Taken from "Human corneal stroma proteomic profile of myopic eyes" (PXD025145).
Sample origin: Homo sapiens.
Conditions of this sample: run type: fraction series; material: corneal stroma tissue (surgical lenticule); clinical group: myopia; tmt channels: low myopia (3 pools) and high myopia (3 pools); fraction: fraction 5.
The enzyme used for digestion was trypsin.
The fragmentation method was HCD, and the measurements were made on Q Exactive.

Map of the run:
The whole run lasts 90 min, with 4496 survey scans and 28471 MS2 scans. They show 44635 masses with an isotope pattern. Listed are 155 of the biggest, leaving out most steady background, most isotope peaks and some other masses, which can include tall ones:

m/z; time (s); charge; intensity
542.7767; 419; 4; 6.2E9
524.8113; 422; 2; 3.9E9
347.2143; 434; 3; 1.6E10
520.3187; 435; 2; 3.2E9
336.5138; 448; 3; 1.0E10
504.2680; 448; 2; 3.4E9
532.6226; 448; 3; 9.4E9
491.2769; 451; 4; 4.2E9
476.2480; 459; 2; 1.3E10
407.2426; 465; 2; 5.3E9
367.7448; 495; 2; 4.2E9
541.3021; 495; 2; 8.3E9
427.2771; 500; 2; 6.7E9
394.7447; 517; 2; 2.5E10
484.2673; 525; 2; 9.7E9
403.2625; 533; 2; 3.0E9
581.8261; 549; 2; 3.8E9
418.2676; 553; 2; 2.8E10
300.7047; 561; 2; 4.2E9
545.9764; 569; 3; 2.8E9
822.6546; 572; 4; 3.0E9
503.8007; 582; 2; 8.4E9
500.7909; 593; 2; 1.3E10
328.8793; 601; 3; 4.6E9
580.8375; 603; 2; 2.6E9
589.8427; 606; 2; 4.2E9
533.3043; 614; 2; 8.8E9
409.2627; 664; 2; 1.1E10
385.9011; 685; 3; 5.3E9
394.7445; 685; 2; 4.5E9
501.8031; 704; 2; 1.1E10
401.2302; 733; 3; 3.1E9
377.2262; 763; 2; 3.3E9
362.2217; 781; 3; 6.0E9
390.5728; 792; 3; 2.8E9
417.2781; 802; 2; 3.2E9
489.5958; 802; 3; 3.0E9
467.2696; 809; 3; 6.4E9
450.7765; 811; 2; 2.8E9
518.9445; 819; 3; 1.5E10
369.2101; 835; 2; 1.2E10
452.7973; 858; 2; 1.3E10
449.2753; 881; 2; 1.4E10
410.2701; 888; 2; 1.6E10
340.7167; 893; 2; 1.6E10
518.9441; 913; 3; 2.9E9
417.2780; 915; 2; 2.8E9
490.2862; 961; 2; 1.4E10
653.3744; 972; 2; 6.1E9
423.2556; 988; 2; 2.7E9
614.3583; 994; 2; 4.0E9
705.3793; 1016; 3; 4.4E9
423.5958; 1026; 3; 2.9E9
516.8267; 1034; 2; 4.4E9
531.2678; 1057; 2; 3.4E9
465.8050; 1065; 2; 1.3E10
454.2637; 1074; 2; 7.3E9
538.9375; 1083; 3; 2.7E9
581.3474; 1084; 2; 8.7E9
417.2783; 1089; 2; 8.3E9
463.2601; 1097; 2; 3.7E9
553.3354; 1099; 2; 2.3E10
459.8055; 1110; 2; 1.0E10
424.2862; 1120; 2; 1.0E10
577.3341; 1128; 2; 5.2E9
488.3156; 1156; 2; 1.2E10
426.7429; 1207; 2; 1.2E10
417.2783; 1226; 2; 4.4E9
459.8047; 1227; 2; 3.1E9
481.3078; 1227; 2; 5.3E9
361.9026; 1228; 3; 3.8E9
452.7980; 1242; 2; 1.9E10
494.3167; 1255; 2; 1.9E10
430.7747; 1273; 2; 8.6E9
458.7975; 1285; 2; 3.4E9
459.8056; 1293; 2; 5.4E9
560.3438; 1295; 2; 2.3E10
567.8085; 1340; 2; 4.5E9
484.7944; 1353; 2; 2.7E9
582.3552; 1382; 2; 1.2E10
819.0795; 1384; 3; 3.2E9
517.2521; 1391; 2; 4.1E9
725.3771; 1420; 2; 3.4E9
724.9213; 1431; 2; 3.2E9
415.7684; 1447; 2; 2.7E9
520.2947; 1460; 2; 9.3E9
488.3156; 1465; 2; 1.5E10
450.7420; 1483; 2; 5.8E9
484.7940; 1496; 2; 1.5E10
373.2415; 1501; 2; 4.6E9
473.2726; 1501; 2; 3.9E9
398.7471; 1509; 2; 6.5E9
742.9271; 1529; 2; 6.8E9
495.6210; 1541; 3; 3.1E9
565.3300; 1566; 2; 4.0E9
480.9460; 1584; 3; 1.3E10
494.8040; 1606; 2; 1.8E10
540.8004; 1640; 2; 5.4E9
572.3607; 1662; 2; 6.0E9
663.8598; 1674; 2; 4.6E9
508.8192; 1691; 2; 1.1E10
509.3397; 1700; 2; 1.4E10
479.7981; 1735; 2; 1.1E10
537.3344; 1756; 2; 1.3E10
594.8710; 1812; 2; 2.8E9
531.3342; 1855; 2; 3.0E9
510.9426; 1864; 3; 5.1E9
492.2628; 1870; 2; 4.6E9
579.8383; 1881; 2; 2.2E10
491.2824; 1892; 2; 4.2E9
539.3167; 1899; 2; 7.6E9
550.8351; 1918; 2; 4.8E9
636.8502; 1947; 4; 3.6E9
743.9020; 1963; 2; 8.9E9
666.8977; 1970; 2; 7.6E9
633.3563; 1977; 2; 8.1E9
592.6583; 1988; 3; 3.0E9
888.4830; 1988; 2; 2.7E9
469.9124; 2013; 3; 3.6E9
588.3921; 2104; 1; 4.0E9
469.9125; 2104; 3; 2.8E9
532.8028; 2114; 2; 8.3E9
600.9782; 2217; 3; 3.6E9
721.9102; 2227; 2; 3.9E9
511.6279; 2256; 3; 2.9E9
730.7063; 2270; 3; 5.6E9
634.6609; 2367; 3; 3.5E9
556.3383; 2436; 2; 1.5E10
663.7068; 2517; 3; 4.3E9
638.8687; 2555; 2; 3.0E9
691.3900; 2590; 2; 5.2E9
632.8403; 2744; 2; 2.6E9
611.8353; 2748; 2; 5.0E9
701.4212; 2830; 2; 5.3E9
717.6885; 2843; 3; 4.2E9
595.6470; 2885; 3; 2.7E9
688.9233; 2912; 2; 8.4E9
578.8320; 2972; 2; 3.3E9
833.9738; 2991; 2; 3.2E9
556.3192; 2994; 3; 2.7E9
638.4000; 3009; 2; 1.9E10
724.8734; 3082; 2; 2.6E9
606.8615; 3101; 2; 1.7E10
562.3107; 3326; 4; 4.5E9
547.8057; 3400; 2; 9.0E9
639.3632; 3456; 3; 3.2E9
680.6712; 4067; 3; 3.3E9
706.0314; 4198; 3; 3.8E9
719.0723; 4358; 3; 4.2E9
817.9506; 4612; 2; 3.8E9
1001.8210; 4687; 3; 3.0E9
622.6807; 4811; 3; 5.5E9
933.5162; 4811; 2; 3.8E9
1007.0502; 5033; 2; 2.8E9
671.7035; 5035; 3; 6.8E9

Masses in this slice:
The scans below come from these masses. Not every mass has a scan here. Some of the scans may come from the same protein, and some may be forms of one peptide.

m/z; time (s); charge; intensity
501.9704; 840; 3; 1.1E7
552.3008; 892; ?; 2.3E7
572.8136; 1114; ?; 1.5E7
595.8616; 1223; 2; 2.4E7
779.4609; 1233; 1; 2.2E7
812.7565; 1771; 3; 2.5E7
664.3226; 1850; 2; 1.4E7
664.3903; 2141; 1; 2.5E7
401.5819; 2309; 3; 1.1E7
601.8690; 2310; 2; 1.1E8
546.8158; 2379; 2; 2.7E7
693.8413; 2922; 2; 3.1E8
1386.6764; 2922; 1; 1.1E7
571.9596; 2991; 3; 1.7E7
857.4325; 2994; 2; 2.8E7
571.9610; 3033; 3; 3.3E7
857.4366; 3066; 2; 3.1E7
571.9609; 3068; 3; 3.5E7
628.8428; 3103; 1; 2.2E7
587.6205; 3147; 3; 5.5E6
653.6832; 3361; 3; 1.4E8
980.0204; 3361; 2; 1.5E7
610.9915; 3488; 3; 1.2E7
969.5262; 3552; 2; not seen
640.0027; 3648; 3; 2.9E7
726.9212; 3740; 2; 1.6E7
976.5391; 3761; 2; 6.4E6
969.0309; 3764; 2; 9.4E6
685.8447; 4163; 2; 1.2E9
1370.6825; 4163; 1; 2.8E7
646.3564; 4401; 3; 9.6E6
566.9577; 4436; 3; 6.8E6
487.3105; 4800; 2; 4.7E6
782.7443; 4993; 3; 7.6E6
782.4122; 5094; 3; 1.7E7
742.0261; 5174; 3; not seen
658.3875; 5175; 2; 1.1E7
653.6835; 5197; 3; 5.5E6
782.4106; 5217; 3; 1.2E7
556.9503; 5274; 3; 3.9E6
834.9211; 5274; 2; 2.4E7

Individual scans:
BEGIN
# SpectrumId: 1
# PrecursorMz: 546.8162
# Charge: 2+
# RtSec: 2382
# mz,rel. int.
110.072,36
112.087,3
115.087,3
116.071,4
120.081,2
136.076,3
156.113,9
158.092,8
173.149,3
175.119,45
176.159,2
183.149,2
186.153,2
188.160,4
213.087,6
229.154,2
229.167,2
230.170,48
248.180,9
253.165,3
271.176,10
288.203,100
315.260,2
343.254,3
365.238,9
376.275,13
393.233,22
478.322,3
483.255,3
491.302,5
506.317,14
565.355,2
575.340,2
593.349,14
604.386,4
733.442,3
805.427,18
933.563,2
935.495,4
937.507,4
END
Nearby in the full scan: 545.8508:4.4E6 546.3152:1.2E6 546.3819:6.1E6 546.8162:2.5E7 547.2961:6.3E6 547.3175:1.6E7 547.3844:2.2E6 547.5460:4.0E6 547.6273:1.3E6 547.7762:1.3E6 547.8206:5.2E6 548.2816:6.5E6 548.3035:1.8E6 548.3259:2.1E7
Explained peaks: imm R-NH3 at 112.09, imm Y at 136.08, y1-NH3 at 158.09, y1 at 175.12, internal PD at 213.09, intact tag at 230.17, y2-NH3 at 271.18, y2 at 288.20, a1 at 365.24, b1 at 393.23, a2 at 478.32, y4-NH3 at 483.26, b2 at 506.32, a3 at 565.36, b3-H2O at 575.34, b3 at 593.35, b5 at 805.43
Shortlist:
#1 [TMT6plex]-YLSPDIR	very high
Protein: Collagen alpha-3(VI) chain (COL6A3, P12111)

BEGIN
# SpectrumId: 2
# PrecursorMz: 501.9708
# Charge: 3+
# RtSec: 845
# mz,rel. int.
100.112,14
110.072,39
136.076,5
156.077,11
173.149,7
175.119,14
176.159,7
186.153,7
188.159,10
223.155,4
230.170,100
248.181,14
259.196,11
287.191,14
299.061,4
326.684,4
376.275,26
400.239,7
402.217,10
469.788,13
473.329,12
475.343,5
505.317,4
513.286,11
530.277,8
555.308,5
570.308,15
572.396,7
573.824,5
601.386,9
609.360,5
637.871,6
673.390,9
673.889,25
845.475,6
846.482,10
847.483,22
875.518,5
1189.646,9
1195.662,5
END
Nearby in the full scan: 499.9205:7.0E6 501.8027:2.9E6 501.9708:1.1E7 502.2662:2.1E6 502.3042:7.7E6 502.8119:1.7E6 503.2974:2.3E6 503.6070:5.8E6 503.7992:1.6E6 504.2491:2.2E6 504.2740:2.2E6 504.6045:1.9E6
Explained peaks: intact tag at 230.17, a1 at 259.20, b1 at 287.19, y1 at 376.28, y2 at 505.32, b3 at 513.29, y6++ at 609.36
Shortlist:
#1 [TMT6plex]-GPEK[TMT6plex]EEK[TMT6plex]	high
Protein: Nicotinamide N-methyltransferase (NNMT, P40261)

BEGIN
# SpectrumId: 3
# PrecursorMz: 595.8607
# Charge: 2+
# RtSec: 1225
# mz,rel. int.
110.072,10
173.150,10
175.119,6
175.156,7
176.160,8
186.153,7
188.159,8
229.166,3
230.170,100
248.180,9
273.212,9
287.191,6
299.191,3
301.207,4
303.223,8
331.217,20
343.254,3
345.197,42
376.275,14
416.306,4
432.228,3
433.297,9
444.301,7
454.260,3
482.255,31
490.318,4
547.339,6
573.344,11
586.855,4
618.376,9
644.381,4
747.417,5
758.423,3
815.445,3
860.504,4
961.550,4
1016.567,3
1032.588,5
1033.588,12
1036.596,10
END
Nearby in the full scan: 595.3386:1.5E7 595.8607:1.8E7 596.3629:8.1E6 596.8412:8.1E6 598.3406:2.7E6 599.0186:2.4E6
Explained peaks: intact tag at 230.17, a1 at 303.22, b1 at 331.22, y1 at 376.28, a2 at 416.31, y2 at 433.30, b2 at 444.30, y3 at 547.34, b3 at 573.34, p-H2O++ at 586.86, y4 at 618.38, b4 at 644.38, y5 at 747.42, b5 at 758.42, b6 at 815.45, y6 at 860.50
Shortlist:
#1 [TMT6plex]-TIEANGK[TMT6plex]	very high
Protein: Dihydropyrimidinase-related protein 3 (DPYSL3, Q14195)

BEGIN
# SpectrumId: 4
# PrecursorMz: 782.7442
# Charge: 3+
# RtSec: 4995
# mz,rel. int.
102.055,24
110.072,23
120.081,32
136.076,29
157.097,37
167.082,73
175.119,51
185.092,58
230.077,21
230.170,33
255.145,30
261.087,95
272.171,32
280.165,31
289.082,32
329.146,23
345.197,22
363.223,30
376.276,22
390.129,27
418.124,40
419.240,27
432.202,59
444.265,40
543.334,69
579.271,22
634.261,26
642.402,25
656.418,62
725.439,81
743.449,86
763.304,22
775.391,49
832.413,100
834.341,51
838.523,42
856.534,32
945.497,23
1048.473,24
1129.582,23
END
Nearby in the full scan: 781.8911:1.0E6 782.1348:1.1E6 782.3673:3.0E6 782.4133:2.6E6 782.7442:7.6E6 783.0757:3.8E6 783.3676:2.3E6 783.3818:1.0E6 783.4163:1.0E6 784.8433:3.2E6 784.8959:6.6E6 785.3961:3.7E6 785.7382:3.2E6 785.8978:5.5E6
Explained peaks: imm E at 102.06, y1 at 175.12, internal ND at 230.08, intact tag at 230.17, y2-NH3 at 255.15, y2 at 272.17, internal VND at 329.15, b1 at 345.20, y3 at 432.20, b2 at 444.27, b3 at 543.33, y5 at 634.26, b4 at 656.42, b5-H2O at 725.44, b5 at 743.45, y6 at 763.30, y7 at 834.34, b6-H2O at 838.52, b6 at 856.53, y9 at 1048.47
Shortlist:
#1 [TMT6plex]-DVVLSIVNDLTIAESN[Deamidated]C[Carbamidomethyl]PR via the M+1 peak	moderate
#2 [TMT6plex]-DVVLSIVN[Deamidated]DLTIAESN[Deamidated]C[Carbamidomethyl]PR	very low
The 1 Da shift has two readings: isotope or deamidation.
Protein: Collagen alpha-3(VI) chain (COL6A3, P12111)

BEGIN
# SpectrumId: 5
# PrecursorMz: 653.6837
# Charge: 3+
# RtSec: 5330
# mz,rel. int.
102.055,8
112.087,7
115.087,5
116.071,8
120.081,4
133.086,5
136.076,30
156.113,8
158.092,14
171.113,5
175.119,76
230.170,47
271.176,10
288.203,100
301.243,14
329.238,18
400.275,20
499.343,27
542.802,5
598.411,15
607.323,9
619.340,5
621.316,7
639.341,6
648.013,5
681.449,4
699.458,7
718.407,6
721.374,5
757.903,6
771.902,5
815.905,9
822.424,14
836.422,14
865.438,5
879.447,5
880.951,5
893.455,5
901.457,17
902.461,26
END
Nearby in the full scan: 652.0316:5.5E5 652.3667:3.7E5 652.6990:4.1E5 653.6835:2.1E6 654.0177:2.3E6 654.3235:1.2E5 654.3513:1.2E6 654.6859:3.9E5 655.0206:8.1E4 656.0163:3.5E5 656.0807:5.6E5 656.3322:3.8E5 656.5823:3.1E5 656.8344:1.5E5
Explained peaks: imm E at 102.06, imm R-NH3 at 112.09, imm Y at 136.08, y1-NH3 at 158.09, internal AV at 171.11, y1 at 175.12, intact tag at 230.17, y2-NH3 at 271.18, y2 at 288.20, a1 at 301.24, b1 at 329.24, b2 at 400.28, b3 at 499.34, b4 at 598.41, y5 at 619.34, p-NH3+++ at 648.01, b5-H2O at 681.45, b5 at 699.46, y6 at 718.41, y14++ at 815.91
Shortlist:
#1 [TMT6plex]-VAVVTYNNEVTTEIR with a sodium ion in place of a proton (+21.982 Da) (unlocalised)	high
Protein: Collagen alpha-3(VI) chain (COL6A3, P12111)

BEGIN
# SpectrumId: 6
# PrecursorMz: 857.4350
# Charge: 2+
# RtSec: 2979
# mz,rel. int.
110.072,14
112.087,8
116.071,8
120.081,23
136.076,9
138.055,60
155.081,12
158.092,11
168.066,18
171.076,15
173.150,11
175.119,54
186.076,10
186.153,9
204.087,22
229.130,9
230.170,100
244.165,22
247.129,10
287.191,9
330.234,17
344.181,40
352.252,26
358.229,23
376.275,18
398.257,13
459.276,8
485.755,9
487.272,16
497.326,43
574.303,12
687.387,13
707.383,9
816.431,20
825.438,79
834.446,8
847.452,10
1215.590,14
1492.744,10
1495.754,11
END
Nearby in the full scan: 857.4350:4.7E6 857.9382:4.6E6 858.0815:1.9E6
Explained peaks: imm R-NH3 at 112.09, imm F at 120.08, y1-NH3 at 158.09, y1 at 175.12, y2-NH3 at 229.13, intact tag at 230.17, a1 at 330.23, internal LET at 344.18, b1 at 358.23, a2 at 459.28, b2 at 487.27, b3 at 574.30, b4 at 687.39, b5 at 816.43, p-CH4SO++ at 825.44, y8-CH4SO at 834.45
Shortlist:
#1 [TMT6plex]-QQ[Deamidated]SLETAM[Oxidation]SFVAR	very high
Protein: Collagen alpha-3(VI) chain (COL6A3, P12111)

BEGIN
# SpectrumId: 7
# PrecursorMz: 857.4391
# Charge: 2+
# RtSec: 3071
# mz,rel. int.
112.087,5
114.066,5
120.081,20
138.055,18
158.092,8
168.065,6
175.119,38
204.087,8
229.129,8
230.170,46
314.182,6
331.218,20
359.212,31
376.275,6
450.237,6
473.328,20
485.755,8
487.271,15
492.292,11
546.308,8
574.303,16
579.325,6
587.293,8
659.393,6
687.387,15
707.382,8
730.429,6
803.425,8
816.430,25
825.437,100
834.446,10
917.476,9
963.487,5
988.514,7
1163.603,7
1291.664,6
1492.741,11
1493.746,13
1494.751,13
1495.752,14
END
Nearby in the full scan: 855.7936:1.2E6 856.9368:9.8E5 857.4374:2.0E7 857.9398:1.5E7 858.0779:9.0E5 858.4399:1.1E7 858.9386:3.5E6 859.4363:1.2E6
The same precursor as scan 6, but 2 min later. A modification may sit on another residue here, which would move the fragments between the two sites. Shared peaks include scan 6's b2, b3, b4, b5 and y1.
Explained peaks: imm R-NH3 at 112.09, imm F at 120.08, y1-NH3 at 158.09, y1 at 175.12, y2-NH3 at 229.13, intact tag at 230.17, a1 at 331.22, b1 at 359.21, b2 at 487.27, y4 at 492.29, a3 at 546.31, b3 at 574.30, y5 at 579.33, a4 at 659.39, b4 at 687.39, b5 at 816.43, p-CH4SO++ at 825.44, y8-CH4SO at 834.45, b6 at 917.48, y9-CH4SO at 963.49, b7 at 988.51, y11-CH4SO at 1163.60, y12-CH4SO at 1291.66
Shortlist:
#1 [TMT6plex]-Q[Deamidated]QSLETAM[Oxidation]SFVAR	very high
Protein: Collagen alpha-3(VI) chain (COL6A3, P12111)

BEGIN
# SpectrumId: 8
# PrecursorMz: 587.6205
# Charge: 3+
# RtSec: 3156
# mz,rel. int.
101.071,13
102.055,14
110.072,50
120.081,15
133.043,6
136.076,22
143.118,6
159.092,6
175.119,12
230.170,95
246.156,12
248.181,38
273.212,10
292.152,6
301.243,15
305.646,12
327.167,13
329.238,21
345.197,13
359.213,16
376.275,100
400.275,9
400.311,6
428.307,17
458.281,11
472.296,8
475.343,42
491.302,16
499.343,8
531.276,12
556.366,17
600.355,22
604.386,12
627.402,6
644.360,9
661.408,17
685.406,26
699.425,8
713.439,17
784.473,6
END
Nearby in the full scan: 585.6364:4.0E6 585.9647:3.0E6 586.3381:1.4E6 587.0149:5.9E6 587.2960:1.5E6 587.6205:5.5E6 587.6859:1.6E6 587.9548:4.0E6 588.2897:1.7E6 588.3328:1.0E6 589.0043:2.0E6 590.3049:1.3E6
Explained peaks: no assignments
Shortlist: unknown

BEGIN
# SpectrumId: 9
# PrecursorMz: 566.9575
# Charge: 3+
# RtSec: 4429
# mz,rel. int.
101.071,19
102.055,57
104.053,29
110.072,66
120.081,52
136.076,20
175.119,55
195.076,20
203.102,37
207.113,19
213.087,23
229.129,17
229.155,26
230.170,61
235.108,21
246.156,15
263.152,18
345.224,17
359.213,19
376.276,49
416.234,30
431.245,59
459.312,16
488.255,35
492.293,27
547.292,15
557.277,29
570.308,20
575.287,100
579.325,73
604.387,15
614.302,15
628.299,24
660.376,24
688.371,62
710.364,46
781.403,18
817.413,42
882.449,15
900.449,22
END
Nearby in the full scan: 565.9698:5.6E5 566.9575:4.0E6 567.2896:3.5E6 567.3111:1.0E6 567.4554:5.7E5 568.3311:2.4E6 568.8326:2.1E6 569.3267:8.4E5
Relative to scan 7, the neutral mass is about 15.01 Da lighter. Recurring here: scan 7's b1, y1, y4 and y5.
Explained peaks: imm E at 102.06, imm M at 104.05, imm F at 120.08, y1 at 175.12, internal SF-CO at 207.11, y2-NH3 at 229.13, intact tag at 230.17, internal SF at 235.11, y2 at 246.16, y3 at 345.22, b1 at 359.21, b2 at 488.26, y4 at 492.29, a3 at 547.29, b3-H2O at 557.28, b3 at 575.29, y5 at 579.33, a4 at 660.38, b4 at 688.37, y6 at 710.36, y7 at 781.40, b5 at 817.41, y8 at 882.45, b6-H2O at 900.45
Shortlist:
#1 [TMT6plex]-Q[Deamidated]Q[Deamidated]SLETAMSFVAR	very high
Protein: Collagen alpha-3(VI) chain (COL6A3, P12111)

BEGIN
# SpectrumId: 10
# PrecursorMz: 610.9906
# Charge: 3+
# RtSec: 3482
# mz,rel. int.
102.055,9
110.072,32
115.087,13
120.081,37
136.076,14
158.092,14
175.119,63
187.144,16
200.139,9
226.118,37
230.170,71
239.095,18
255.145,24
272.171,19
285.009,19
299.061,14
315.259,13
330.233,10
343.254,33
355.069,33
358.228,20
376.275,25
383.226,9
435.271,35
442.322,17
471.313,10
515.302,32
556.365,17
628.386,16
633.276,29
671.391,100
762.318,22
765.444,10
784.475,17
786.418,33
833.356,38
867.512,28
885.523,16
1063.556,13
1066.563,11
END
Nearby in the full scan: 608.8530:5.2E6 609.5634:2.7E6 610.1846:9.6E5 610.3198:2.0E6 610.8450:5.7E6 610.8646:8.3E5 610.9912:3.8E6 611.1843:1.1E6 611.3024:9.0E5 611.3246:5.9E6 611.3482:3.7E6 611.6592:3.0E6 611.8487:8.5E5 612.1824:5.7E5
Explained peaks: imm E at 102.06, y1-NH3 at 158.09, y1 at 175.12, intact tag at 230.17, y2-NH3 at 255.15, y2 at 272.17, a1 at 315.26, b1 at 343.25, b2 at 442.32, b3 at 556.37, y5 at 633.28, b4 at 671.39, y6 at 762.32, b5 at 784.48, y7 at 833.36, b6-H2O at 867.51, b6 at 885.52
Shortlist:
#1 [TMT6plex]-IVNDLTIAESNC[Carbamidomethyl]PR	very high
Protein: Collagen alpha-3(VI) chain (COL6A3, P12111)

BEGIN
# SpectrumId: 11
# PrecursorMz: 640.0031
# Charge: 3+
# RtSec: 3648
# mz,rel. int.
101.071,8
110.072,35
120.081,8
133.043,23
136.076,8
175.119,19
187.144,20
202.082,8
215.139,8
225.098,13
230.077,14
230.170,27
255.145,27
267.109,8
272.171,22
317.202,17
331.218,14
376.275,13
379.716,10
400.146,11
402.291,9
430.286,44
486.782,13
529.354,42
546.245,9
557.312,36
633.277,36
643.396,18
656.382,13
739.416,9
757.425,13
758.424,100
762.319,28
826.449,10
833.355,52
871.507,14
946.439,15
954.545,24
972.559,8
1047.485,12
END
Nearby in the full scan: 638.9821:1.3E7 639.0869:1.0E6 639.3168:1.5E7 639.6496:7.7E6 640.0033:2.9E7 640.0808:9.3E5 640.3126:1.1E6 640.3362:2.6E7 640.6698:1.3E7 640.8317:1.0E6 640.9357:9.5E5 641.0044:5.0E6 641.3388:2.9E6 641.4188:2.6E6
Compared with scan 10, this peptide measures about 87.04 Da heavier. Recurring here: that scan's y1, y2, y5, y6 and y7. Moved by the same mass: that scan's b1 to 430.29 (b2 here), b2 to 529.35 (b3 here), b3 to 643.40 (b4 here), b4 to 758.42 (b5 here), b5 to 871.51 (b6 here).
Explained peaks: imm C(cam) at 133.04, y1 at 175.12, internal LT-CO at 187.14, internal SN at 202.08, internal LT at 215.14, internal ND at 230.08, intact tag at 230.17, y2-NH3 at 255.15, y2 at 272.17, b1 at 317.20, a2 at 402.29, b2 at 430.29, b3 at 529.35, y4 at 546.25, y5 at 633.28, b4 at 643.40, b5 at 758.42, y6 at 762.32, y7 at 833.36, b6 at 871.51, y8 at 946.44, b7-H2O at 954.55, b7 at 972.56, y9 at 1047.49
Shortlist:
#1 [TMT6plex]-SIVNDLTIAESNC[Carbamidomethyl]PR	very high
Protein: Collagen alpha-3(VI) chain (COL6A3, P12111)

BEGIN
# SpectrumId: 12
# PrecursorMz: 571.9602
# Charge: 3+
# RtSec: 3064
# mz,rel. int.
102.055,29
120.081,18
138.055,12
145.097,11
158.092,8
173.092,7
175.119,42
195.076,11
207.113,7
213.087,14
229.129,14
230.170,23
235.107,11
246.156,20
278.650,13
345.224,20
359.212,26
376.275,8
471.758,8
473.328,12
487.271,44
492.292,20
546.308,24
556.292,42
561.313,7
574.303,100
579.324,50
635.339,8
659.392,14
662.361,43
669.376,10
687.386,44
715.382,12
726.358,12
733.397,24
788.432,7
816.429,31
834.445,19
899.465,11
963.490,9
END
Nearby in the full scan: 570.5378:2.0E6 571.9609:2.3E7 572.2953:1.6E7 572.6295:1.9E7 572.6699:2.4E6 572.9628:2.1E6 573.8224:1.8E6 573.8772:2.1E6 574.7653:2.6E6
The same neutral mass as scan 6, in a different charge state. A modification may sit on another residue here, which would move the fragments between the two sites. Recurring here: scan 6's b2, b3, b4, b5 and y1.
Explained peaks: imm E at 102.06, imm F at 120.08, internal TA-CO at 145.10, y1-NH3 at 158.09, internal TA at 173.09, y1 at 175.12, internal SF-CO at 207.11, y2-NH3 at 229.13, intact tag at 230.17, internal SF at 235.11, y2 at 246.16, y3 at 345.22, b1 at 359.21, b2 at 487.27, y4 at 492.29, a3 at 546.31, b3-H2O at 556.29, y5-H2O at 561.31, b3 at 574.30, y5 at 579.32, a4 at 659.39, y6-CH4SO at 662.36, b4-H2O at 669.38, b4 at 687.39, y6 at 726.36, y7-CH4SO at 733.40, a5 at 788.43, b5 at 816.43, y8-CH4SO at 834.45, b6-H2O at 899.47, y9-CH4SO at 963.49
Shortlist:
#1 [TMT6plex]-Q[Deamidated]QSLETAM[Oxidation]SFVAR	very high
Protein: Collagen alpha-3(VI) chain (COL6A3, P12111)

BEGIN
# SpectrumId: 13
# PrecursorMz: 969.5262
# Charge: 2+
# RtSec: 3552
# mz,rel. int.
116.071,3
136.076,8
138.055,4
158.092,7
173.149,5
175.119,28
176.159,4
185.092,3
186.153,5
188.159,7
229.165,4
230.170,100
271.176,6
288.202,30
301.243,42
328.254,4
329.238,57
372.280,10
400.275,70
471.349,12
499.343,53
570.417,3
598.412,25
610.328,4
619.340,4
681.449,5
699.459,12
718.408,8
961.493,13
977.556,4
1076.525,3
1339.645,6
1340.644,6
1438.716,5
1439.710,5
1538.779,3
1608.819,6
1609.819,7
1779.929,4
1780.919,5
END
Relative to scan 5, this peptide measures about 20.99 Da lighter. Recurring here: scan 5's b2, b3, b4, b5, y1, y2, y5 and y6.
Explained peaks: imm Y at 136.08, y1-NH3 at 158.09, y1 at 175.12, intact tag at 230.17, y2-NH3 at 271.18, y2 at 288.20, a1 at 301.24, b1 at 329.24, a2 at 372.28, b2 at 400.28, a3 at 471.35, b3 at 499.34, a4 at 570.42, b4 at 598.41, y5 at 619.34, b5-H2O at 681.45, b5 at 699.46, y6 at 718.41, y8 at 961.49, b7 at 977.56, y9 at 1076.53, y12 at 1439.71, y13 at 1538.78
Shortlist:
#1 [TMT6plex]-VAVVTYN[Deamidated]NEVTTEIR	high
#2 [TMT6plex]-VAVVTYNNEVTTEIR via the M+1 peak	very low
The 1 Da shift has two readings: isotope or deamidation.
Protein: Collagen alpha-3(VI) chain (COL6A3, P12111)

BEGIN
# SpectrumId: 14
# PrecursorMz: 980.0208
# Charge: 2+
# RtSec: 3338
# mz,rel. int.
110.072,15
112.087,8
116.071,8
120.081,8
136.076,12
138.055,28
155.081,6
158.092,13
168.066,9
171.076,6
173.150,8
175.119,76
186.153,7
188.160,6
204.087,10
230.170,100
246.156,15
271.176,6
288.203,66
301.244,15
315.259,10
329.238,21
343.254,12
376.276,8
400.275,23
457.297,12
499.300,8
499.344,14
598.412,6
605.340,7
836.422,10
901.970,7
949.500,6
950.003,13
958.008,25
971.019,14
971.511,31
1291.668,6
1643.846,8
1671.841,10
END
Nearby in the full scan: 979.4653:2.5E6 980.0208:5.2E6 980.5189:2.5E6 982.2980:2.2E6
Explained peaks: imm R-NH3 at 112.09, imm Y at 136.08, y1-NH3 at 158.09, y1 at 175.12, intact tag at 230.17, y2-NH3 at 271.18, y2 at 288.20, a1 at 301.24, b1 at 329.24, b2 at 400.28, b3 at 499.34, b4 at 598.41, p-H2O++ at 971.02, p-NH3++ at 971.51, a13 at 1643.85, b13 at 1671.84
Shortlist:
#1 [TMT6plex]-VAVVTYNNEVTTEIR and a sodium ion in place of a proton (+21.982 Da), position not fixed by the fragments	low
Protein: Collagen alpha-3(VI) chain (COL6A3, P12111), if the peptide is right

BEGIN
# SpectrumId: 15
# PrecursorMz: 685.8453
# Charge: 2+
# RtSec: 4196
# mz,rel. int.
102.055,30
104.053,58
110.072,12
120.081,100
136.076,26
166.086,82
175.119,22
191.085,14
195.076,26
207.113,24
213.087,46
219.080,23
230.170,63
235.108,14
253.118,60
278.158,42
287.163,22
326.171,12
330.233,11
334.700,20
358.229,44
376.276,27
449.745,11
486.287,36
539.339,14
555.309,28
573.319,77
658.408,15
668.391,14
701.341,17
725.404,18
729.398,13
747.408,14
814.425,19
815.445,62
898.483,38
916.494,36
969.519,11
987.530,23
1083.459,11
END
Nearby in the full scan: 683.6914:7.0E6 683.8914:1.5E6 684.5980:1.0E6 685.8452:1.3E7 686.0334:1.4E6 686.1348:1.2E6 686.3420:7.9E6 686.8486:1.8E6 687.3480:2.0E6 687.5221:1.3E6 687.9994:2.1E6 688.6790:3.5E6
Explained peaks: imm E at 102.06, imm M at 104.05, imm F at 120.08, y1 at 166.09, internal MS-CO at 191.09, internal MS at 219.08, intact tag at 230.17, y2-H2O at 235.11, y2 at 253.12, a1 at 330.23, b1 at 358.23, b2 at 486.29, b3-H2O at 555.31, b3 at 573.32, b4-H2O at 668.39, b5 at 815.45, b6-H2O at 898.48, b6 at 916.49, b7-H2O at 969.52, b7 at 987.53
Shortlist:
#1 [TMT6plex]-QQSLETAMSF	very high
Protein: Collagen alpha-3(VI) chain (COL6A3, P12111)

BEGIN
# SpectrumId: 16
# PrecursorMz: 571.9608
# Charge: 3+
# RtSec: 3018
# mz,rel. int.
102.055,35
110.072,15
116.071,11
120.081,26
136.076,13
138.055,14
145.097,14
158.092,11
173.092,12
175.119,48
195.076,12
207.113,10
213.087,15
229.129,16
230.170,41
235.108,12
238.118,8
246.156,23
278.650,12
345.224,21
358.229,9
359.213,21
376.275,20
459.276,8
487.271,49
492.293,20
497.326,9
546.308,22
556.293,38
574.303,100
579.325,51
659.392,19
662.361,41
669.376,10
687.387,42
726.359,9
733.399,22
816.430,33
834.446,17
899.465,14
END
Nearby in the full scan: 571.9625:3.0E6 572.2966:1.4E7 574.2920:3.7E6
The same precursor as scan 12. Shared peaks include that scan's b4, b5, y1, y2, y3, y4, y5 and y6.
Explained peaks: imm E at 102.06, imm F at 120.08, internal TA-CO at 145.10, y1-NH3 at 158.09, internal TA at 173.09, y1 at 175.12, internal SF-CO at 207.11, y2-NH3 at 229.13, intact tag at 230.17, internal SF at 235.11, y2 at 246.16, y3 at 345.22, b1 at 359.21, a2 at 459.28, b2 at 487.27, y4 at 492.29, a3 at 546.31, b3-H2O at 556.29, b3 at 574.30, y5 at 579.33, a4 at 659.39, y6-CH4SO at 662.36, b4-H2O at 669.38, b4 at 687.39, y6 at 726.36, y7-CH4SO at 733.40, b5 at 816.43, y8-CH4SO at 834.45, b6-H2O at 899.47
Shortlist:
#1 [TMT6plex]-Q[Deamidated]QSLETAM[Oxidation]SFVAR	moderate
#2 [TMT6plex]-QQ[Deamidated]SLETAM[Oxidation]SFVAR	very low
Too few site-determining ions to place the modification firmly.
Protein: Collagen alpha-3(VI) chain (COL6A3, P12111)

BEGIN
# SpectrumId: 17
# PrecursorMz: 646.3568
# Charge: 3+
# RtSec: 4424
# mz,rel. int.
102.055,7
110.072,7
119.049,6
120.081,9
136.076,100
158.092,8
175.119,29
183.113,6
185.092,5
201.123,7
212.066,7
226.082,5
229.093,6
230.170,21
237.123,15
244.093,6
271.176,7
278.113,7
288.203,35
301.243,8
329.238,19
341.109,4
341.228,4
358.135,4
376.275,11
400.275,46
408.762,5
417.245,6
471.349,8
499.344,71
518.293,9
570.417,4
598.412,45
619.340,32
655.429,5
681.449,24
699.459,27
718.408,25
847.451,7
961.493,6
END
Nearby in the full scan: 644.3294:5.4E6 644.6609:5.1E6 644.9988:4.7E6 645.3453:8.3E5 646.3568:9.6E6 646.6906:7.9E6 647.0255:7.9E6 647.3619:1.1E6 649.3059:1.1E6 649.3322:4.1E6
Compared with scan 13, this peptide measures about 0.99 Da lighter. Shared peaks include that scan's b3, b4, b5, y1, y2, y5, y6 and y8.
Explained peaks: imm E at 102.06, imm Y at 136.08, y1-NH3 at 158.09, y1 at 175.12, internal VT-H2O at 183.11, internal VT at 201.12, internal NE-H2O at 226.08, internal NN at 229.09, intact tag at 230.17, internal NE at 244.09, y2-NH3 at 271.18, internal YN at 278.11, y2 at 288.20, a1 at 301.24, b1 at 329.24, internal NNE at 358.14, b2 at 400.28, y3 at 417.25, a3 at 471.35, b3 at 499.34, y4 at 518.29, a4 at 570.42, b4 at 598.41, y5 at 619.34, b5-H2O at 681.45, b5 at 699.46, y6 at 718.41, y7 at 847.45, y8 at 961.49
Shortlist:
#1 [TMT6plex]-VAVVTYNNEVTTEIR	very high
Protein: Collagen alpha-3(VI) chain (COL6A3, P12111)

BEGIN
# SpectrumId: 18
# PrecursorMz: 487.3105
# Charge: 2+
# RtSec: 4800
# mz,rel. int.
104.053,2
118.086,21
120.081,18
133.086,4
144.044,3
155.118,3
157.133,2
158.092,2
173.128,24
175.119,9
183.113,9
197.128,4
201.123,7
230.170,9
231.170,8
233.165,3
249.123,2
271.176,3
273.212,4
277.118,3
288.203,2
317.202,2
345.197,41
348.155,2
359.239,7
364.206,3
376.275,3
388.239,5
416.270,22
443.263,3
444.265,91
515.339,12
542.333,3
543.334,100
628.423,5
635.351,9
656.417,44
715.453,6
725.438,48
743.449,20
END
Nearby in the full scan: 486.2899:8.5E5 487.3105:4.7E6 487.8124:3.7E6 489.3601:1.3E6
Explained peaks: y1 at 118.09, internal LS-CO at 173.13, internal LS-H2O at 183.11, internal LS at 201.12, intact tag at 230.17, y2 at 231.17, a1 at 317.20, b1 at 345.20, a2 at 416.27, b2 at 444.27, a3 at 515.34, b3 at 543.33, a4 at 628.42, b4 at 656.42, a5 at 715.45, b5-H2O at 725.44, b5 at 743.45
Shortlist:
#1 [TMT6plex]-DVVLSIV	very high
Protein: Collagen alpha-3(VI) chain (COL6A3, P12111)

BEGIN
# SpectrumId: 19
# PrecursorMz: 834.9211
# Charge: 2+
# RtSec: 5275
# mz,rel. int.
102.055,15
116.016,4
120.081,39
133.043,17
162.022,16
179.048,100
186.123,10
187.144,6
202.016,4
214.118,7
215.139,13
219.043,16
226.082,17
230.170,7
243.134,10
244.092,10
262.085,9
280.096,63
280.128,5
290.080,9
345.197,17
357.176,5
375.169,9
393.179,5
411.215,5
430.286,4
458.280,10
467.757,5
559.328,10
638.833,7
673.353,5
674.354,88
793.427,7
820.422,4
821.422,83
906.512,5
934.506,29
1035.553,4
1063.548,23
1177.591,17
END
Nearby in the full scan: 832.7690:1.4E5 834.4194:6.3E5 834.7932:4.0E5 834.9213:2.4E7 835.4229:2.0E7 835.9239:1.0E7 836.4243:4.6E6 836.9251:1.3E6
Explained peaks: imm E at 102.06, imm F at 120.08, imm C(cam) at 133.04, y1 at 179.05, internal NV-CO at 186.12, internal LT-CO at 187.14, internal NV at 214.12, internal LT at 215.14, internal EN-H2O at 226.08, intact tag at 230.17, internal LE at 243.13, internal EN at 244.09, y2-H2O at 262.09, y2 at 280.10, b1 at 345.20, internal LEN at 357.18, y3-H2O at 375.17, y3 at 393.18, a2 at 430.29, b2 at 458.28, b3 at 559.33, b4 at 674.35, a5 at 793.43, b5 at 821.42, a6 at 906.51, b6 at 934.51, a7 at 1035.55, b7 at 1063.55, b8 at 1177.59
Shortlist:
#1 [TMT6plex]-DLTDFLENVLTC[Carbamidomethyl]	very high
Protein: Collagen alpha-3(VI) chain (COL6A3, P12111)

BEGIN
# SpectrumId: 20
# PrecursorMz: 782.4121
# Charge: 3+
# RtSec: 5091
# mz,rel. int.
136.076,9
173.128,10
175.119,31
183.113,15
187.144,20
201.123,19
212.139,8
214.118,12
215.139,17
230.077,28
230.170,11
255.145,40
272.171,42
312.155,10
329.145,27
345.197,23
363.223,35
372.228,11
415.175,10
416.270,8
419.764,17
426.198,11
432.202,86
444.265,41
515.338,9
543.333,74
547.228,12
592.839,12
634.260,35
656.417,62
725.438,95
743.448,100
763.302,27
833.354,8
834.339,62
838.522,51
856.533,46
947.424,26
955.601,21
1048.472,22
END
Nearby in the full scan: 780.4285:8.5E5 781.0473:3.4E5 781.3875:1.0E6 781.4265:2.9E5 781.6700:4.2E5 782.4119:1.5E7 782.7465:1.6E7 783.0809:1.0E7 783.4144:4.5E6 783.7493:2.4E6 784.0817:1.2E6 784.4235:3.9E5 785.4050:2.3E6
Against scan 18, the neutral mass is about 1371.61 Da heavier. Shared peaks include that scan's b1, b2, b3, b4 and b5.
Explained peaks: internal LS-CO at 173.13, y1 at 175.12, internal LS-H2O at 183.11, internal LT-CO at 187.14, internal LS at 201.12, internal VN at 214.12, internal LT at 215.14, internal ND at 230.08, intact tag at 230.17, y2-NH3 at 255.15, y2 at 272.17, internal VND at 329.15, b1 at 345.20, y3-NH3 at 415.18, a2 at 416.27, y3 at 432.20, b2 at 444.27, a3 at 515.34, b3 at 543.33, y4 at 547.23, y5 at 634.26, b4 at 656.42, b5-H2O at 725.44, b5 at 743.45, y6 at 763.30, y7 at 834.34, b6-H2O at 838.52, b6 at 856.53, y8 at 947.42, b7 at 955.60, y9 at 1048.47
Shortlist:
#1 [TMT6plex]-DVVLSIVNDLTIAESN[Deamidated]C[Carbamidomethyl]PR	very high
Protein: Collagen alpha-3(VI) chain (COL6A3, P12111)

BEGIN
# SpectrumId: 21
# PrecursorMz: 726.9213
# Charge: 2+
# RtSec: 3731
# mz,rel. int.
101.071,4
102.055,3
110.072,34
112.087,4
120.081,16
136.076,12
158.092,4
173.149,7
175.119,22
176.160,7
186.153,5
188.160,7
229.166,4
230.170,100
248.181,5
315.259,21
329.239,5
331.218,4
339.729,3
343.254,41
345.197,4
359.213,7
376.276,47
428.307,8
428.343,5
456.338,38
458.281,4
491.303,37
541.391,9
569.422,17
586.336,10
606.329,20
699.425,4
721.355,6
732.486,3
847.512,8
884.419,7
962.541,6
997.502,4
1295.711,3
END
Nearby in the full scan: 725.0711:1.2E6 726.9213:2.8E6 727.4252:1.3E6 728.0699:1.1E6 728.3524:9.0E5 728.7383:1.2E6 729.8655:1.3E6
Explained peaks: imm Y at 136.08, intact tag at 230.17, a1 at 315.26, b1 at 343.25, y1 at 376.28, a2 at 428.34, b2 at 456.34, y2 at 491.30, b3 at 569.42, y3 at 606.33, y4 at 721.36, b4 at 732.49, b5 at 847.51, y5 at 884.42, b6 at 962.54, y6 at 997.50
Shortlist:
#1 [TMT6plex]-LLIYDN[Deamidated]N[Deamidated]K[TMT6plex]	very high
Protein: Immunoglobulin lambda variable 1-51 (IGLV1-51, P01701)

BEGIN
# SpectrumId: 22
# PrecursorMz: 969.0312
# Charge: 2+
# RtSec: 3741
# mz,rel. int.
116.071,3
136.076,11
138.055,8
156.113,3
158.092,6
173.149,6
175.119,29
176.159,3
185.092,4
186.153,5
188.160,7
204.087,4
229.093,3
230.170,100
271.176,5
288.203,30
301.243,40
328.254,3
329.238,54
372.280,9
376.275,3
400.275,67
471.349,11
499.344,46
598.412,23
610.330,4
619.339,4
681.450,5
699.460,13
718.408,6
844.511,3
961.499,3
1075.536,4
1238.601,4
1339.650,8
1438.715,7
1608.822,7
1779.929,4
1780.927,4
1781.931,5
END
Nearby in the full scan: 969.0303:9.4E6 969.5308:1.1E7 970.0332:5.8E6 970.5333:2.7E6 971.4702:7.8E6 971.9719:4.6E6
The same neutral mass as scan 17, in a different charge state, but 11 min earlier. Recurring here: scan 17's b3, b4, b5, y1, y2, y5, y6 and y8.
Explained peaks: imm Y at 136.08, y1-NH3 at 158.09, y1 at 175.12, internal NN at 229.09, intact tag at 230.17, y2-NH3 at 271.18, y2 at 288.20, a1 at 301.24, b1 at 329.24, a2 at 372.28, b2 at 400.28, a3 at 471.35, b3 at 499.34, b4 at 598.41, y5 at 619.34, b5-H2O at 681.45, b5 at 699.46, y6 at 718.41, b6-H2O at 844.51, y8 at 961.50, y9 at 1075.54, y10 at 1238.60, y11 at 1339.65, y12 at 1438.72, y14 at 1608.82
Shortlist:
#1 [TMT6plex]-VAVVTYNNEVTTEIR	very high
Protein: Collagen alpha-3(VI) chain (COL6A3, P12111)

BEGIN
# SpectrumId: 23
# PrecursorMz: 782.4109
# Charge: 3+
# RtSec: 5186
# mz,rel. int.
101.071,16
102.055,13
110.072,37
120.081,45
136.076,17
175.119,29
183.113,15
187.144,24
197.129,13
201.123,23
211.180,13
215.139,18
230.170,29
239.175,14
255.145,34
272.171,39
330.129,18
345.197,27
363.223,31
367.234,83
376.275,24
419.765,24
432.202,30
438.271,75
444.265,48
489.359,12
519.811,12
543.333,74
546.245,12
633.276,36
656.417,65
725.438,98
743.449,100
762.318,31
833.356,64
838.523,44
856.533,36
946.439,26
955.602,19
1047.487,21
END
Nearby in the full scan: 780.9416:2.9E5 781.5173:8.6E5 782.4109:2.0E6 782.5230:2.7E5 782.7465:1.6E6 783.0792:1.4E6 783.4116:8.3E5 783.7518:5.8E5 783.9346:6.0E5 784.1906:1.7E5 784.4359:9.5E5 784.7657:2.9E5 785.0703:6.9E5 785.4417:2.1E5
The same precursor as scan 20, but 2 min later. A modification may sit on another residue here, which would move the fragments between the two sites. The peaks in common include that scan's b3, b4, b5, b6, b7, y1, y2 and y3.
Explained peaks: imm E at 102.06, y1 at 175.12, internal LS-H2O at 183.11, internal LT-CO at 187.14, internal LT-H2O at 197.13, internal LS at 201.12, internal LT at 215.14, intact tag at 230.17, y2-NH3 at 255.15, y2 at 272.17, internal VN[Deamidated]D at 330.13, b1 at 345.20, y3 at 432.20, b2 at 444.27, b3 at 543.33, y4 at 546.25, y5 at 633.28, b4 at 656.42, b5-H2O at 725.44, b5 at 743.45, y6 at 762.32, y7 at 833.36, b6-H2O at 838.52, b6 at 856.53, y8 at 946.44, b7 at 955.60, y9 at 1047.49
Shortlist:
#1 [TMT6plex]-DVVLSIVN[Deamidated]DLTIAESNC[Carbamidomethyl]PR	high
Protein: Collagen alpha-3(VI) chain (COL6A3, P12111)

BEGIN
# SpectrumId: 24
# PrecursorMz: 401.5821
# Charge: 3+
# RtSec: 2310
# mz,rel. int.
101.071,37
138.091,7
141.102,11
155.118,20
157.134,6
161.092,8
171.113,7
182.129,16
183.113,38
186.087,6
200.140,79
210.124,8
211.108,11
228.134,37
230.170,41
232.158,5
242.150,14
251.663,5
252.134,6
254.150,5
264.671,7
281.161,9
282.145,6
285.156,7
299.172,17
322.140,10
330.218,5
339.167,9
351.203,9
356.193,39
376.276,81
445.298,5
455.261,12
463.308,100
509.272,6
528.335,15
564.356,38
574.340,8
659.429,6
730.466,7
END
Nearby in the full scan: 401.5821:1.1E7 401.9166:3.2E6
Explained peaks: imm Q at 101.07, internal VA at 171.11, a2 at 200.14, b2-H2O at 210.12, b2-NH3 at 211.11, b2 at 228.13, intact tag at 230.17, y2++ at 232.16, internal LQ at 242.15, internal QVA at 299.17, y4-H2O++ at 330.22, b3-NH3 at 339.17, b3 at 356.19, y1 at 376.28, y2-H2O at 445.30, b4 at 455.26, y2 at 463.31, b5-NH3 at 509.27, y3 at 564.36, y4-H2O at 659.43, y5-H2O at 730.47
Shortlist:
#1 NLQVALTSK[TMT6plex]	very high
Protein: Collagen alpha-3(VI) chain (COL6A3, P12111)

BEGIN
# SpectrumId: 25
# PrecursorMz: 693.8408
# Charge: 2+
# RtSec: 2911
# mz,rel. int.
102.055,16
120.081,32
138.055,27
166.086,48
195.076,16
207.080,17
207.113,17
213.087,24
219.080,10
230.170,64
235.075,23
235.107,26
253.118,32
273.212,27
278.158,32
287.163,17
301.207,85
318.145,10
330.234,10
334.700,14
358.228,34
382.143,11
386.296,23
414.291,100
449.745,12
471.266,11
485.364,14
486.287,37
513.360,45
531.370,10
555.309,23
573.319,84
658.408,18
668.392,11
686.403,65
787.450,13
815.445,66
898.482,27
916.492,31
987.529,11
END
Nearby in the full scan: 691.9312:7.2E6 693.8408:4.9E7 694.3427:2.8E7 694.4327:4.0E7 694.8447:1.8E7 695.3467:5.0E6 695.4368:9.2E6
Compared with scan 15, this peptide measures about 15.99 Da heavier. The peaks in common include scan 15's b1, b2, b3, b5, b6, b7, y1 and y2.
Explained peaks: imm E at 102.06, imm F at 120.08, y1 at 166.09, internal M[Oxidation]S-CO at 207.08, internal AM[Oxidation] at 219.08, intact tag at 230.17, internal M[Oxidation]S at 235.08, y2-H2O at 235.11, y2 at 253.12, a1 at 330.23, b1 at 358.23, y3-H2O at 382.14, b2 at 486.29, b3-H2O at 555.31, b3 at 573.32, a4 at 658.41, b4-H2O at 668.39, b4 at 686.40, a5 at 787.45, b5 at 815.45, b6-H2O at 898.48, b6 at 916.49, b7 at 987.53
Shortlist:
#1 [TMT6plex]-QQSLETAM[Oxidation]SF	very high
Protein: Collagen alpha-3(VI) chain (COL6A3, P12111)

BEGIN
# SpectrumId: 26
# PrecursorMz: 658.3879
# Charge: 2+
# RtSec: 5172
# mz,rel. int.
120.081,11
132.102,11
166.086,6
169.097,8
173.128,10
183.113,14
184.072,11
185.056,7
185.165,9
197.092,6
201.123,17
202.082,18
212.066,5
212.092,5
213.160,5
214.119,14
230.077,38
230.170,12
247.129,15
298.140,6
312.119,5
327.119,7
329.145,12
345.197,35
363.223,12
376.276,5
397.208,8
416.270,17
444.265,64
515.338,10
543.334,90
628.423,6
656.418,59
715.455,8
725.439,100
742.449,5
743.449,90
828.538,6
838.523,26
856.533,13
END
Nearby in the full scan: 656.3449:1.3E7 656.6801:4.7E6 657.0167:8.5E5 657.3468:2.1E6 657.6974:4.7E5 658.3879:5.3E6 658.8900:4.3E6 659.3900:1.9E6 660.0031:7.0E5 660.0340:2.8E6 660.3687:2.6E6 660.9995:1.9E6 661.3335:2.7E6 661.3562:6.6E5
Against scan 18, the neutral mass is about 342.15 Da heavier. The peaks in common include that scan's b1, b2, b3, b4 and b5.
Explained peaks: y1 at 132.10, internal LS-CO at 173.13, internal LS-H2O at 183.11, internal VL-CO at 185.17, internal LS at 201.12, internal ND-CO at 202.08, internal VL at 213.16, internal VN at 214.12, internal ND at 230.08, intact tag at 230.17, y2 at 247.13, internal VND at 329.15, b1 at 345.20, a2 at 416.27, b2 at 444.27, a3 at 515.34, b3 at 543.33, a4 at 628.42, b4 at 656.42, a5 at 715.46, b5-H2O at 725.44, b5 at 743.45, a6 at 828.54, b6-H2O at 838.52, b6 at 856.53
Shortlist:
#1 [TMT6plex]-DVVLSIVNDL	very high
Protein: Collagen alpha-3(VI) chain (COL6A3, P12111)

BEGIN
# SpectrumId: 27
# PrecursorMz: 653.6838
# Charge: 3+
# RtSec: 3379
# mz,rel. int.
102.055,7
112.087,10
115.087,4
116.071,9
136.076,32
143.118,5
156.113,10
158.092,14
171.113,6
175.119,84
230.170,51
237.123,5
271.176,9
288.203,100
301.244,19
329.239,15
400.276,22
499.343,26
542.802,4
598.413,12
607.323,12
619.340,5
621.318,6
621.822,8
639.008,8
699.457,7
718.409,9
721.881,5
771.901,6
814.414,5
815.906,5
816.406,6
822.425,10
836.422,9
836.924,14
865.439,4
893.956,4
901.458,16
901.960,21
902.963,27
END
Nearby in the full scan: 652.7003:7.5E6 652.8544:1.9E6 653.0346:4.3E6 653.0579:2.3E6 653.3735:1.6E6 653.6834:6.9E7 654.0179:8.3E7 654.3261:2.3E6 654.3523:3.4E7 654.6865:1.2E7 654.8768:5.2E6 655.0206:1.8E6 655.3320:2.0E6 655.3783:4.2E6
Same precursor as scan 5, but 33 min earlier. Recurring here: scan 5's b3, b4, b5, y1, y2, y5, y6 and y14++.
Explained peaks: imm E at 102.06, imm R-NH3 at 112.09, imm Y at 136.08, internal AV-CO at 143.12, y1-NH3 at 158.09, internal AV at 171.11, y1 at 175.12, intact tag at 230.17, y2-NH3 at 271.18, y2 at 288.20, a1 at 301.24, b1 at 329.24, b2 at 400.28, b3 at 499.34, b4 at 598.41, y5 at 619.34, b5 at 699.46, y6 at 718.41, y14++ at 815.91, y14++ 13C at 816.41
Shortlist:
#1 [TMT6plex]-VAVVTYNNEVTTEIR, carrying a sodium ion in place of a proton (+21.982 Da) at an undetermined site	high
Protein: Collagen alpha-3(VI) chain (COL6A3, P12111)

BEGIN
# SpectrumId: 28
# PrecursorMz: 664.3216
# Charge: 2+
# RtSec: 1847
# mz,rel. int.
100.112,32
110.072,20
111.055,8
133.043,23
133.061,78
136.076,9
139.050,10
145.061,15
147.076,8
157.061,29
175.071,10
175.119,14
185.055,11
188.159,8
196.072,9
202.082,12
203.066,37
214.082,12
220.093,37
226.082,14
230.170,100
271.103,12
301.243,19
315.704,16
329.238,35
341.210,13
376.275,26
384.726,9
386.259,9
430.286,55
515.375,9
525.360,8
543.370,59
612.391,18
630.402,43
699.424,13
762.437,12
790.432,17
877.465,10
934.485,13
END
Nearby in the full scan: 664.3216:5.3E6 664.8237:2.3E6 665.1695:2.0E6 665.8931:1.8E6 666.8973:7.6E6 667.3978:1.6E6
Explained peaks: imm C(cam) at 133.04, y1 at 133.06, internal SG at 145.06, internal SS-CO at 147.08, internal SS-H2O at 157.06, internal SS at 175.07, y2-H2O at 202.08, y2-NH3 at 203.07, y2 at 220.09, intact tag at 230.17, a1 at 301.24, b1 at 329.24, b2 at 430.29, a3 at 515.38, b3-H2O at 525.36, b3 at 543.37, b4-H2O at 612.39, b4 at 630.40, a5 at 762.44, b5 at 790.43, b6 at 877.47, b7 at 934.49
Shortlist:
#1 [TMT6plex]-VTISC[Carbamidomethyl]SGSSSN	very high
Protein: Immunoglobulin lambda variable 1-51 (IGLV1-51, P01701) (or a close relative)

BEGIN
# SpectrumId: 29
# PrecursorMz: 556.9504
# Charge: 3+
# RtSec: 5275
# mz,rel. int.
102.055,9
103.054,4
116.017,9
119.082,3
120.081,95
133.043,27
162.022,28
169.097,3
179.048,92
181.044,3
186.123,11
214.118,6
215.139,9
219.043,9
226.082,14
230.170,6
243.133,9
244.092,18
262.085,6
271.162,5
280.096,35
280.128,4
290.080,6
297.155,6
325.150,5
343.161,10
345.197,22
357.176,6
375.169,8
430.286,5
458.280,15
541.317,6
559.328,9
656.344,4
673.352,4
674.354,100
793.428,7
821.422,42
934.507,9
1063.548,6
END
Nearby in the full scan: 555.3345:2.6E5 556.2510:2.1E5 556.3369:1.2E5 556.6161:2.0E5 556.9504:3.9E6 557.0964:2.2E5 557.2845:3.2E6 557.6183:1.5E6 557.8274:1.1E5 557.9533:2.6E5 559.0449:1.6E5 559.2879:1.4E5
Same neutral mass as scan 19, at another charge and at about the same time. The peaks in common include that scan's b2, b3, b4, b5, b6, b7, y1 and y2.
Explained peaks: imm E at 102.06, imm F at 120.08, imm C(cam) at 133.04, y1 at 179.05, internal NV-CO at 186.12, internal NV at 214.12, internal LT at 215.14, internal EN-H2O at 226.08, intact tag at 230.17, internal LE at 243.13, internal EN at 244.09, y2-H2O at 262.09, y2 at 280.10, internal ENV-H2O at 325.15, internal ENV at 343.16, b1 at 345.20, internal LEN at 357.18, y3-H2O at 375.17, a2 at 430.29, b2 at 458.28, b3-H2O at 541.32, b3 at 559.33, b4-H2O at 656.34, b4 at 674.35, a5 at 793.43, b5 at 821.42, b6 at 934.51, b7 at 1063.55
Shortlist:
#1 [TMT6plex]-DLTDFLENVLTC[Carbamidomethyl]	very high
Protein: Collagen alpha-3(VI) chain (COL6A3, P12111)

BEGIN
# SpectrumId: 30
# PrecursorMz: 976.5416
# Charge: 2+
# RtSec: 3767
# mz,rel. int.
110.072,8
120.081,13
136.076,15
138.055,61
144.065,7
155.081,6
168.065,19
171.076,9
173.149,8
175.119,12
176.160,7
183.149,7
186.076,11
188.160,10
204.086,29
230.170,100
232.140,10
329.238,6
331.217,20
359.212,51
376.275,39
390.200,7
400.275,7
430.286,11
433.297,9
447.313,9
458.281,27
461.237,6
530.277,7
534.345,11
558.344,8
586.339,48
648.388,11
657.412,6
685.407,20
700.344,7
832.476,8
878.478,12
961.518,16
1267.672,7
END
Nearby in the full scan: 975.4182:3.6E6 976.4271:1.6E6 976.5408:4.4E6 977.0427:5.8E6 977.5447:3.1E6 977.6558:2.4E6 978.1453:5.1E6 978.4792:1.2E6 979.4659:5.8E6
Explained peaks: imm F at 120.08, intact tag at 230.17, a1 at 331.22, b1 at 359.21, y1 at 376.28, internal FEI at 390.20, a2 at 430.29, y2 at 447.31, b2 at 458.28, y3 at 534.35, a3 at 558.34, b3 at 586.34, y4 at 648.39, a4 at 657.41, b4 at 685.41, b5 at 832.48, y6 at 878.48, b6 at 961.52, y9 at 1267.67
Shortlist:
#1 [TMT6plex]-EVQVFEITENSAK[TMT6plex]	very high
Protein: Collagen alpha-3(VI) chain (COL6A3, P12111)

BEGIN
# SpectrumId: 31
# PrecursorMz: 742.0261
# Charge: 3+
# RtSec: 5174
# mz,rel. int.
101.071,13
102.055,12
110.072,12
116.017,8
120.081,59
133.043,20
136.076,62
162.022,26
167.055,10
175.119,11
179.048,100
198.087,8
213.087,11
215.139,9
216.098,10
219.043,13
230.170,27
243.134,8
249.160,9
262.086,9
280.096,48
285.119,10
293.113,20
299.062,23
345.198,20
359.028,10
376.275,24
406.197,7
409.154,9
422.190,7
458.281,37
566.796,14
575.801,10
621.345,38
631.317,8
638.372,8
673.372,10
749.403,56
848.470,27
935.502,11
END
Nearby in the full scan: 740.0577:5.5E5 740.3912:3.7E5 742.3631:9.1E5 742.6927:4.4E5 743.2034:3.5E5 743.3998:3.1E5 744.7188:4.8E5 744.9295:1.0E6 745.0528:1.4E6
Explained peaks: imm Q at 101.07, imm E at 102.06, imm F at 120.08, imm C(cam) at 133.04, imm Y at 136.08, y1 at 179.05, internal NT-H2O at 198.09, internal EL-CO at 215.14, internal NT at 216.10, intact tag at 230.17, internal EL at 243.13, y2-H2O at 262.09, y2 at 280.10, internal YE at 293.11, b1 at 345.20, internal ELY at 406.20, y3-H2O at 409.15, b2 at 458.28, b3 at 621.35, b4 at 749.40, b5 at 848.47, b6 at 935.50
Shortlist:
#1 [TMT6plex]-DLYQVSNTELYEIFTC[Carbamidomethyl]	very high
Protein: Dihydropyrimidinase-related protein 3 (DPYSL3, Q14195)

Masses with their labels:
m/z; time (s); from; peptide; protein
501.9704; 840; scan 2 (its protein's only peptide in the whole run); [TMT6plex]-GPEK[TMT6plex]EEK[TMT6plex]; NNMT (rests on one peptide)
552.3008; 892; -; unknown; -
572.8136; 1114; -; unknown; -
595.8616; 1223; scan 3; [TMT6plex]-TIEANGK[TMT6plex]; DPYSL3
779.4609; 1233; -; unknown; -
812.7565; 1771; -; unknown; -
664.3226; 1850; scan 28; [TMT6plex]-VTISC[Carbamidomethyl]SGSSSN; IGLV1-51 (or a close relative)
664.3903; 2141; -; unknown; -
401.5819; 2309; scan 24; NLQVALTSK[TMT6plex]; COL6A3
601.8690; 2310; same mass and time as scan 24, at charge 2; NLQVALTSK[TMT6plex]; COL6A3
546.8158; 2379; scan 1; [TMT6plex]-YLSPDIR; COL6A3
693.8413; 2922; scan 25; [TMT6plex]-QQSLETAM[Oxidation]SF; COL6A3
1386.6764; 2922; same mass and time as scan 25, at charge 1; [TMT6plex]-QQSLETAM[Oxidation]SF; COL6A3
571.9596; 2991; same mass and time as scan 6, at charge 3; [TMT6plex]-QQ[Deamidated]SLETAM[Oxidation]SFVAR; COL6A3
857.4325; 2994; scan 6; [TMT6plex]-QQ[Deamidated]SLETAM[Oxidation]SFVAR; COL6A3
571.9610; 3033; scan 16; [TMT6plex]-Q[Deamidated]QSLETAM[Oxidation]SFVAR (site uncertain); COL6A3
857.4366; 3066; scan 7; [TMT6plex]-Q[Deamidated]QSLETAM[Oxidation]SFVAR; COL6A3
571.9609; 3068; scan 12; [TMT6plex]-Q[Deamidated]QSLETAM[Oxidation]SFVAR; COL6A3
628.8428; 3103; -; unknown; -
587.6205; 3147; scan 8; unknown; -
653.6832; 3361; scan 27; [TMT6plex]-VAVVTYNNEVTTEIR + a sodium ion in place of a proton (+21.982 Da) (site open); COL6A3
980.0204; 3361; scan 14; [TMT6plex]-VAVVTYNNEVTTEIR + a sodium ion in place of a proton (+21.982 Da) (site open) (only a guess); COL6A3, if the peptide is right
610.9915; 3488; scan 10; [TMT6plex]-IVNDLTIAESNC[Carbamidomethyl]PR; COL6A3
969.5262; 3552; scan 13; [TMT6plex]-VAVVTYN[Deamidated]NEVTTEIR; COL6A3
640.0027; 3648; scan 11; [TMT6plex]-SIVNDLTIAESNC[Carbamidomethyl]PR; COL6A3
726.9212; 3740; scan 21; [TMT6plex]-LLIYDN[Deamidated]N[Deamidated]K[TMT6plex]; IGLV1-51
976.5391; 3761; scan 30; [TMT6plex]-EVQVFEITENSAK[TMT6plex]; COL6A3
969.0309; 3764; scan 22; [TMT6plex]-VAVVTYNNEVTTEIR; COL6A3
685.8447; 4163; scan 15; [TMT6plex]-QQSLETAMSF; COL6A3
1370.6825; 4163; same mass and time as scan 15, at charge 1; [TMT6plex]-QQSLETAMSF; COL6A3
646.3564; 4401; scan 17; [TMT6plex]-VAVVTYNNEVTTEIR; COL6A3
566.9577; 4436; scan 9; [TMT6plex]-Q[Deamidated]Q[Deamidated]SLETAMSFVAR; COL6A3
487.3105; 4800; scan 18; [TMT6plex]-DVVLSIV; COL6A3
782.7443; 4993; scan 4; [TMT6plex]-DVVLSIVNDLTIAESN[Deamidated]C[Carbamidomethyl]PR via the M+1 peak (uncertain); COL6A3
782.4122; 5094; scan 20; [TMT6plex]-DVVLSIVNDLTIAESN[Deamidated]C[Carbamidomethyl]PR; COL6A3
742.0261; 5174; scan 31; [TMT6plex]-DLYQVSNTELYEIFTC[Carbamidomethyl]; DPYSL3
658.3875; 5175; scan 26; [TMT6plex]-DVVLSIVNDL; COL6A3
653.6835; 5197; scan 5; [TMT6plex]-VAVVTYNNEVTTEIR plus a sodium ion in place of a proton (+21.982 Da), site not determined; COL6A3
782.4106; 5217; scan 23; [TMT6plex]-DVVLSIVN[Deamidated]DLTIAESNC[Carbamidomethyl]PR; COL6A3
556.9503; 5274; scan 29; [TMT6plex]-DLTDFLENVLTC[Carbamidomethyl]; COL6A3
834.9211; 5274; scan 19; [TMT6plex]-DLTDFLENVLTC[Carbamidomethyl]; COL6A3

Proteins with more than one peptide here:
- Scans 1, 4, 5, 6, 7, 9, 10, 11, 12, 13, 15, 16, 17, 18, 19, 20, 22, 23, 24, 25, 26, 27, 29 and 30: 12 peptides of Collagen alpha-3(VI) chain (COL6A3, P12111). These scans cover residues 2423-2441, 2445-2459, 2475-2496, 2573-2584, 2827-2833 and 2994-3006 of its 3177 residues. Scan 14 may belong here too.
- Scans 3 and 31: 2 peptides of Dihydropyrimidinase-related protein 3 (DPYSL3, Q14195). These scans cover residues 57-63 and 172-187 of its 570 residues.
- Scans 21 and 28: 2 peptides of Immunoglobulin lambda variable 1-51 (IGLV1-51, P01701). These scans cover residues 37-47 and 66-73 of its 117 residues. 1 of the peptides could also come from a close relative.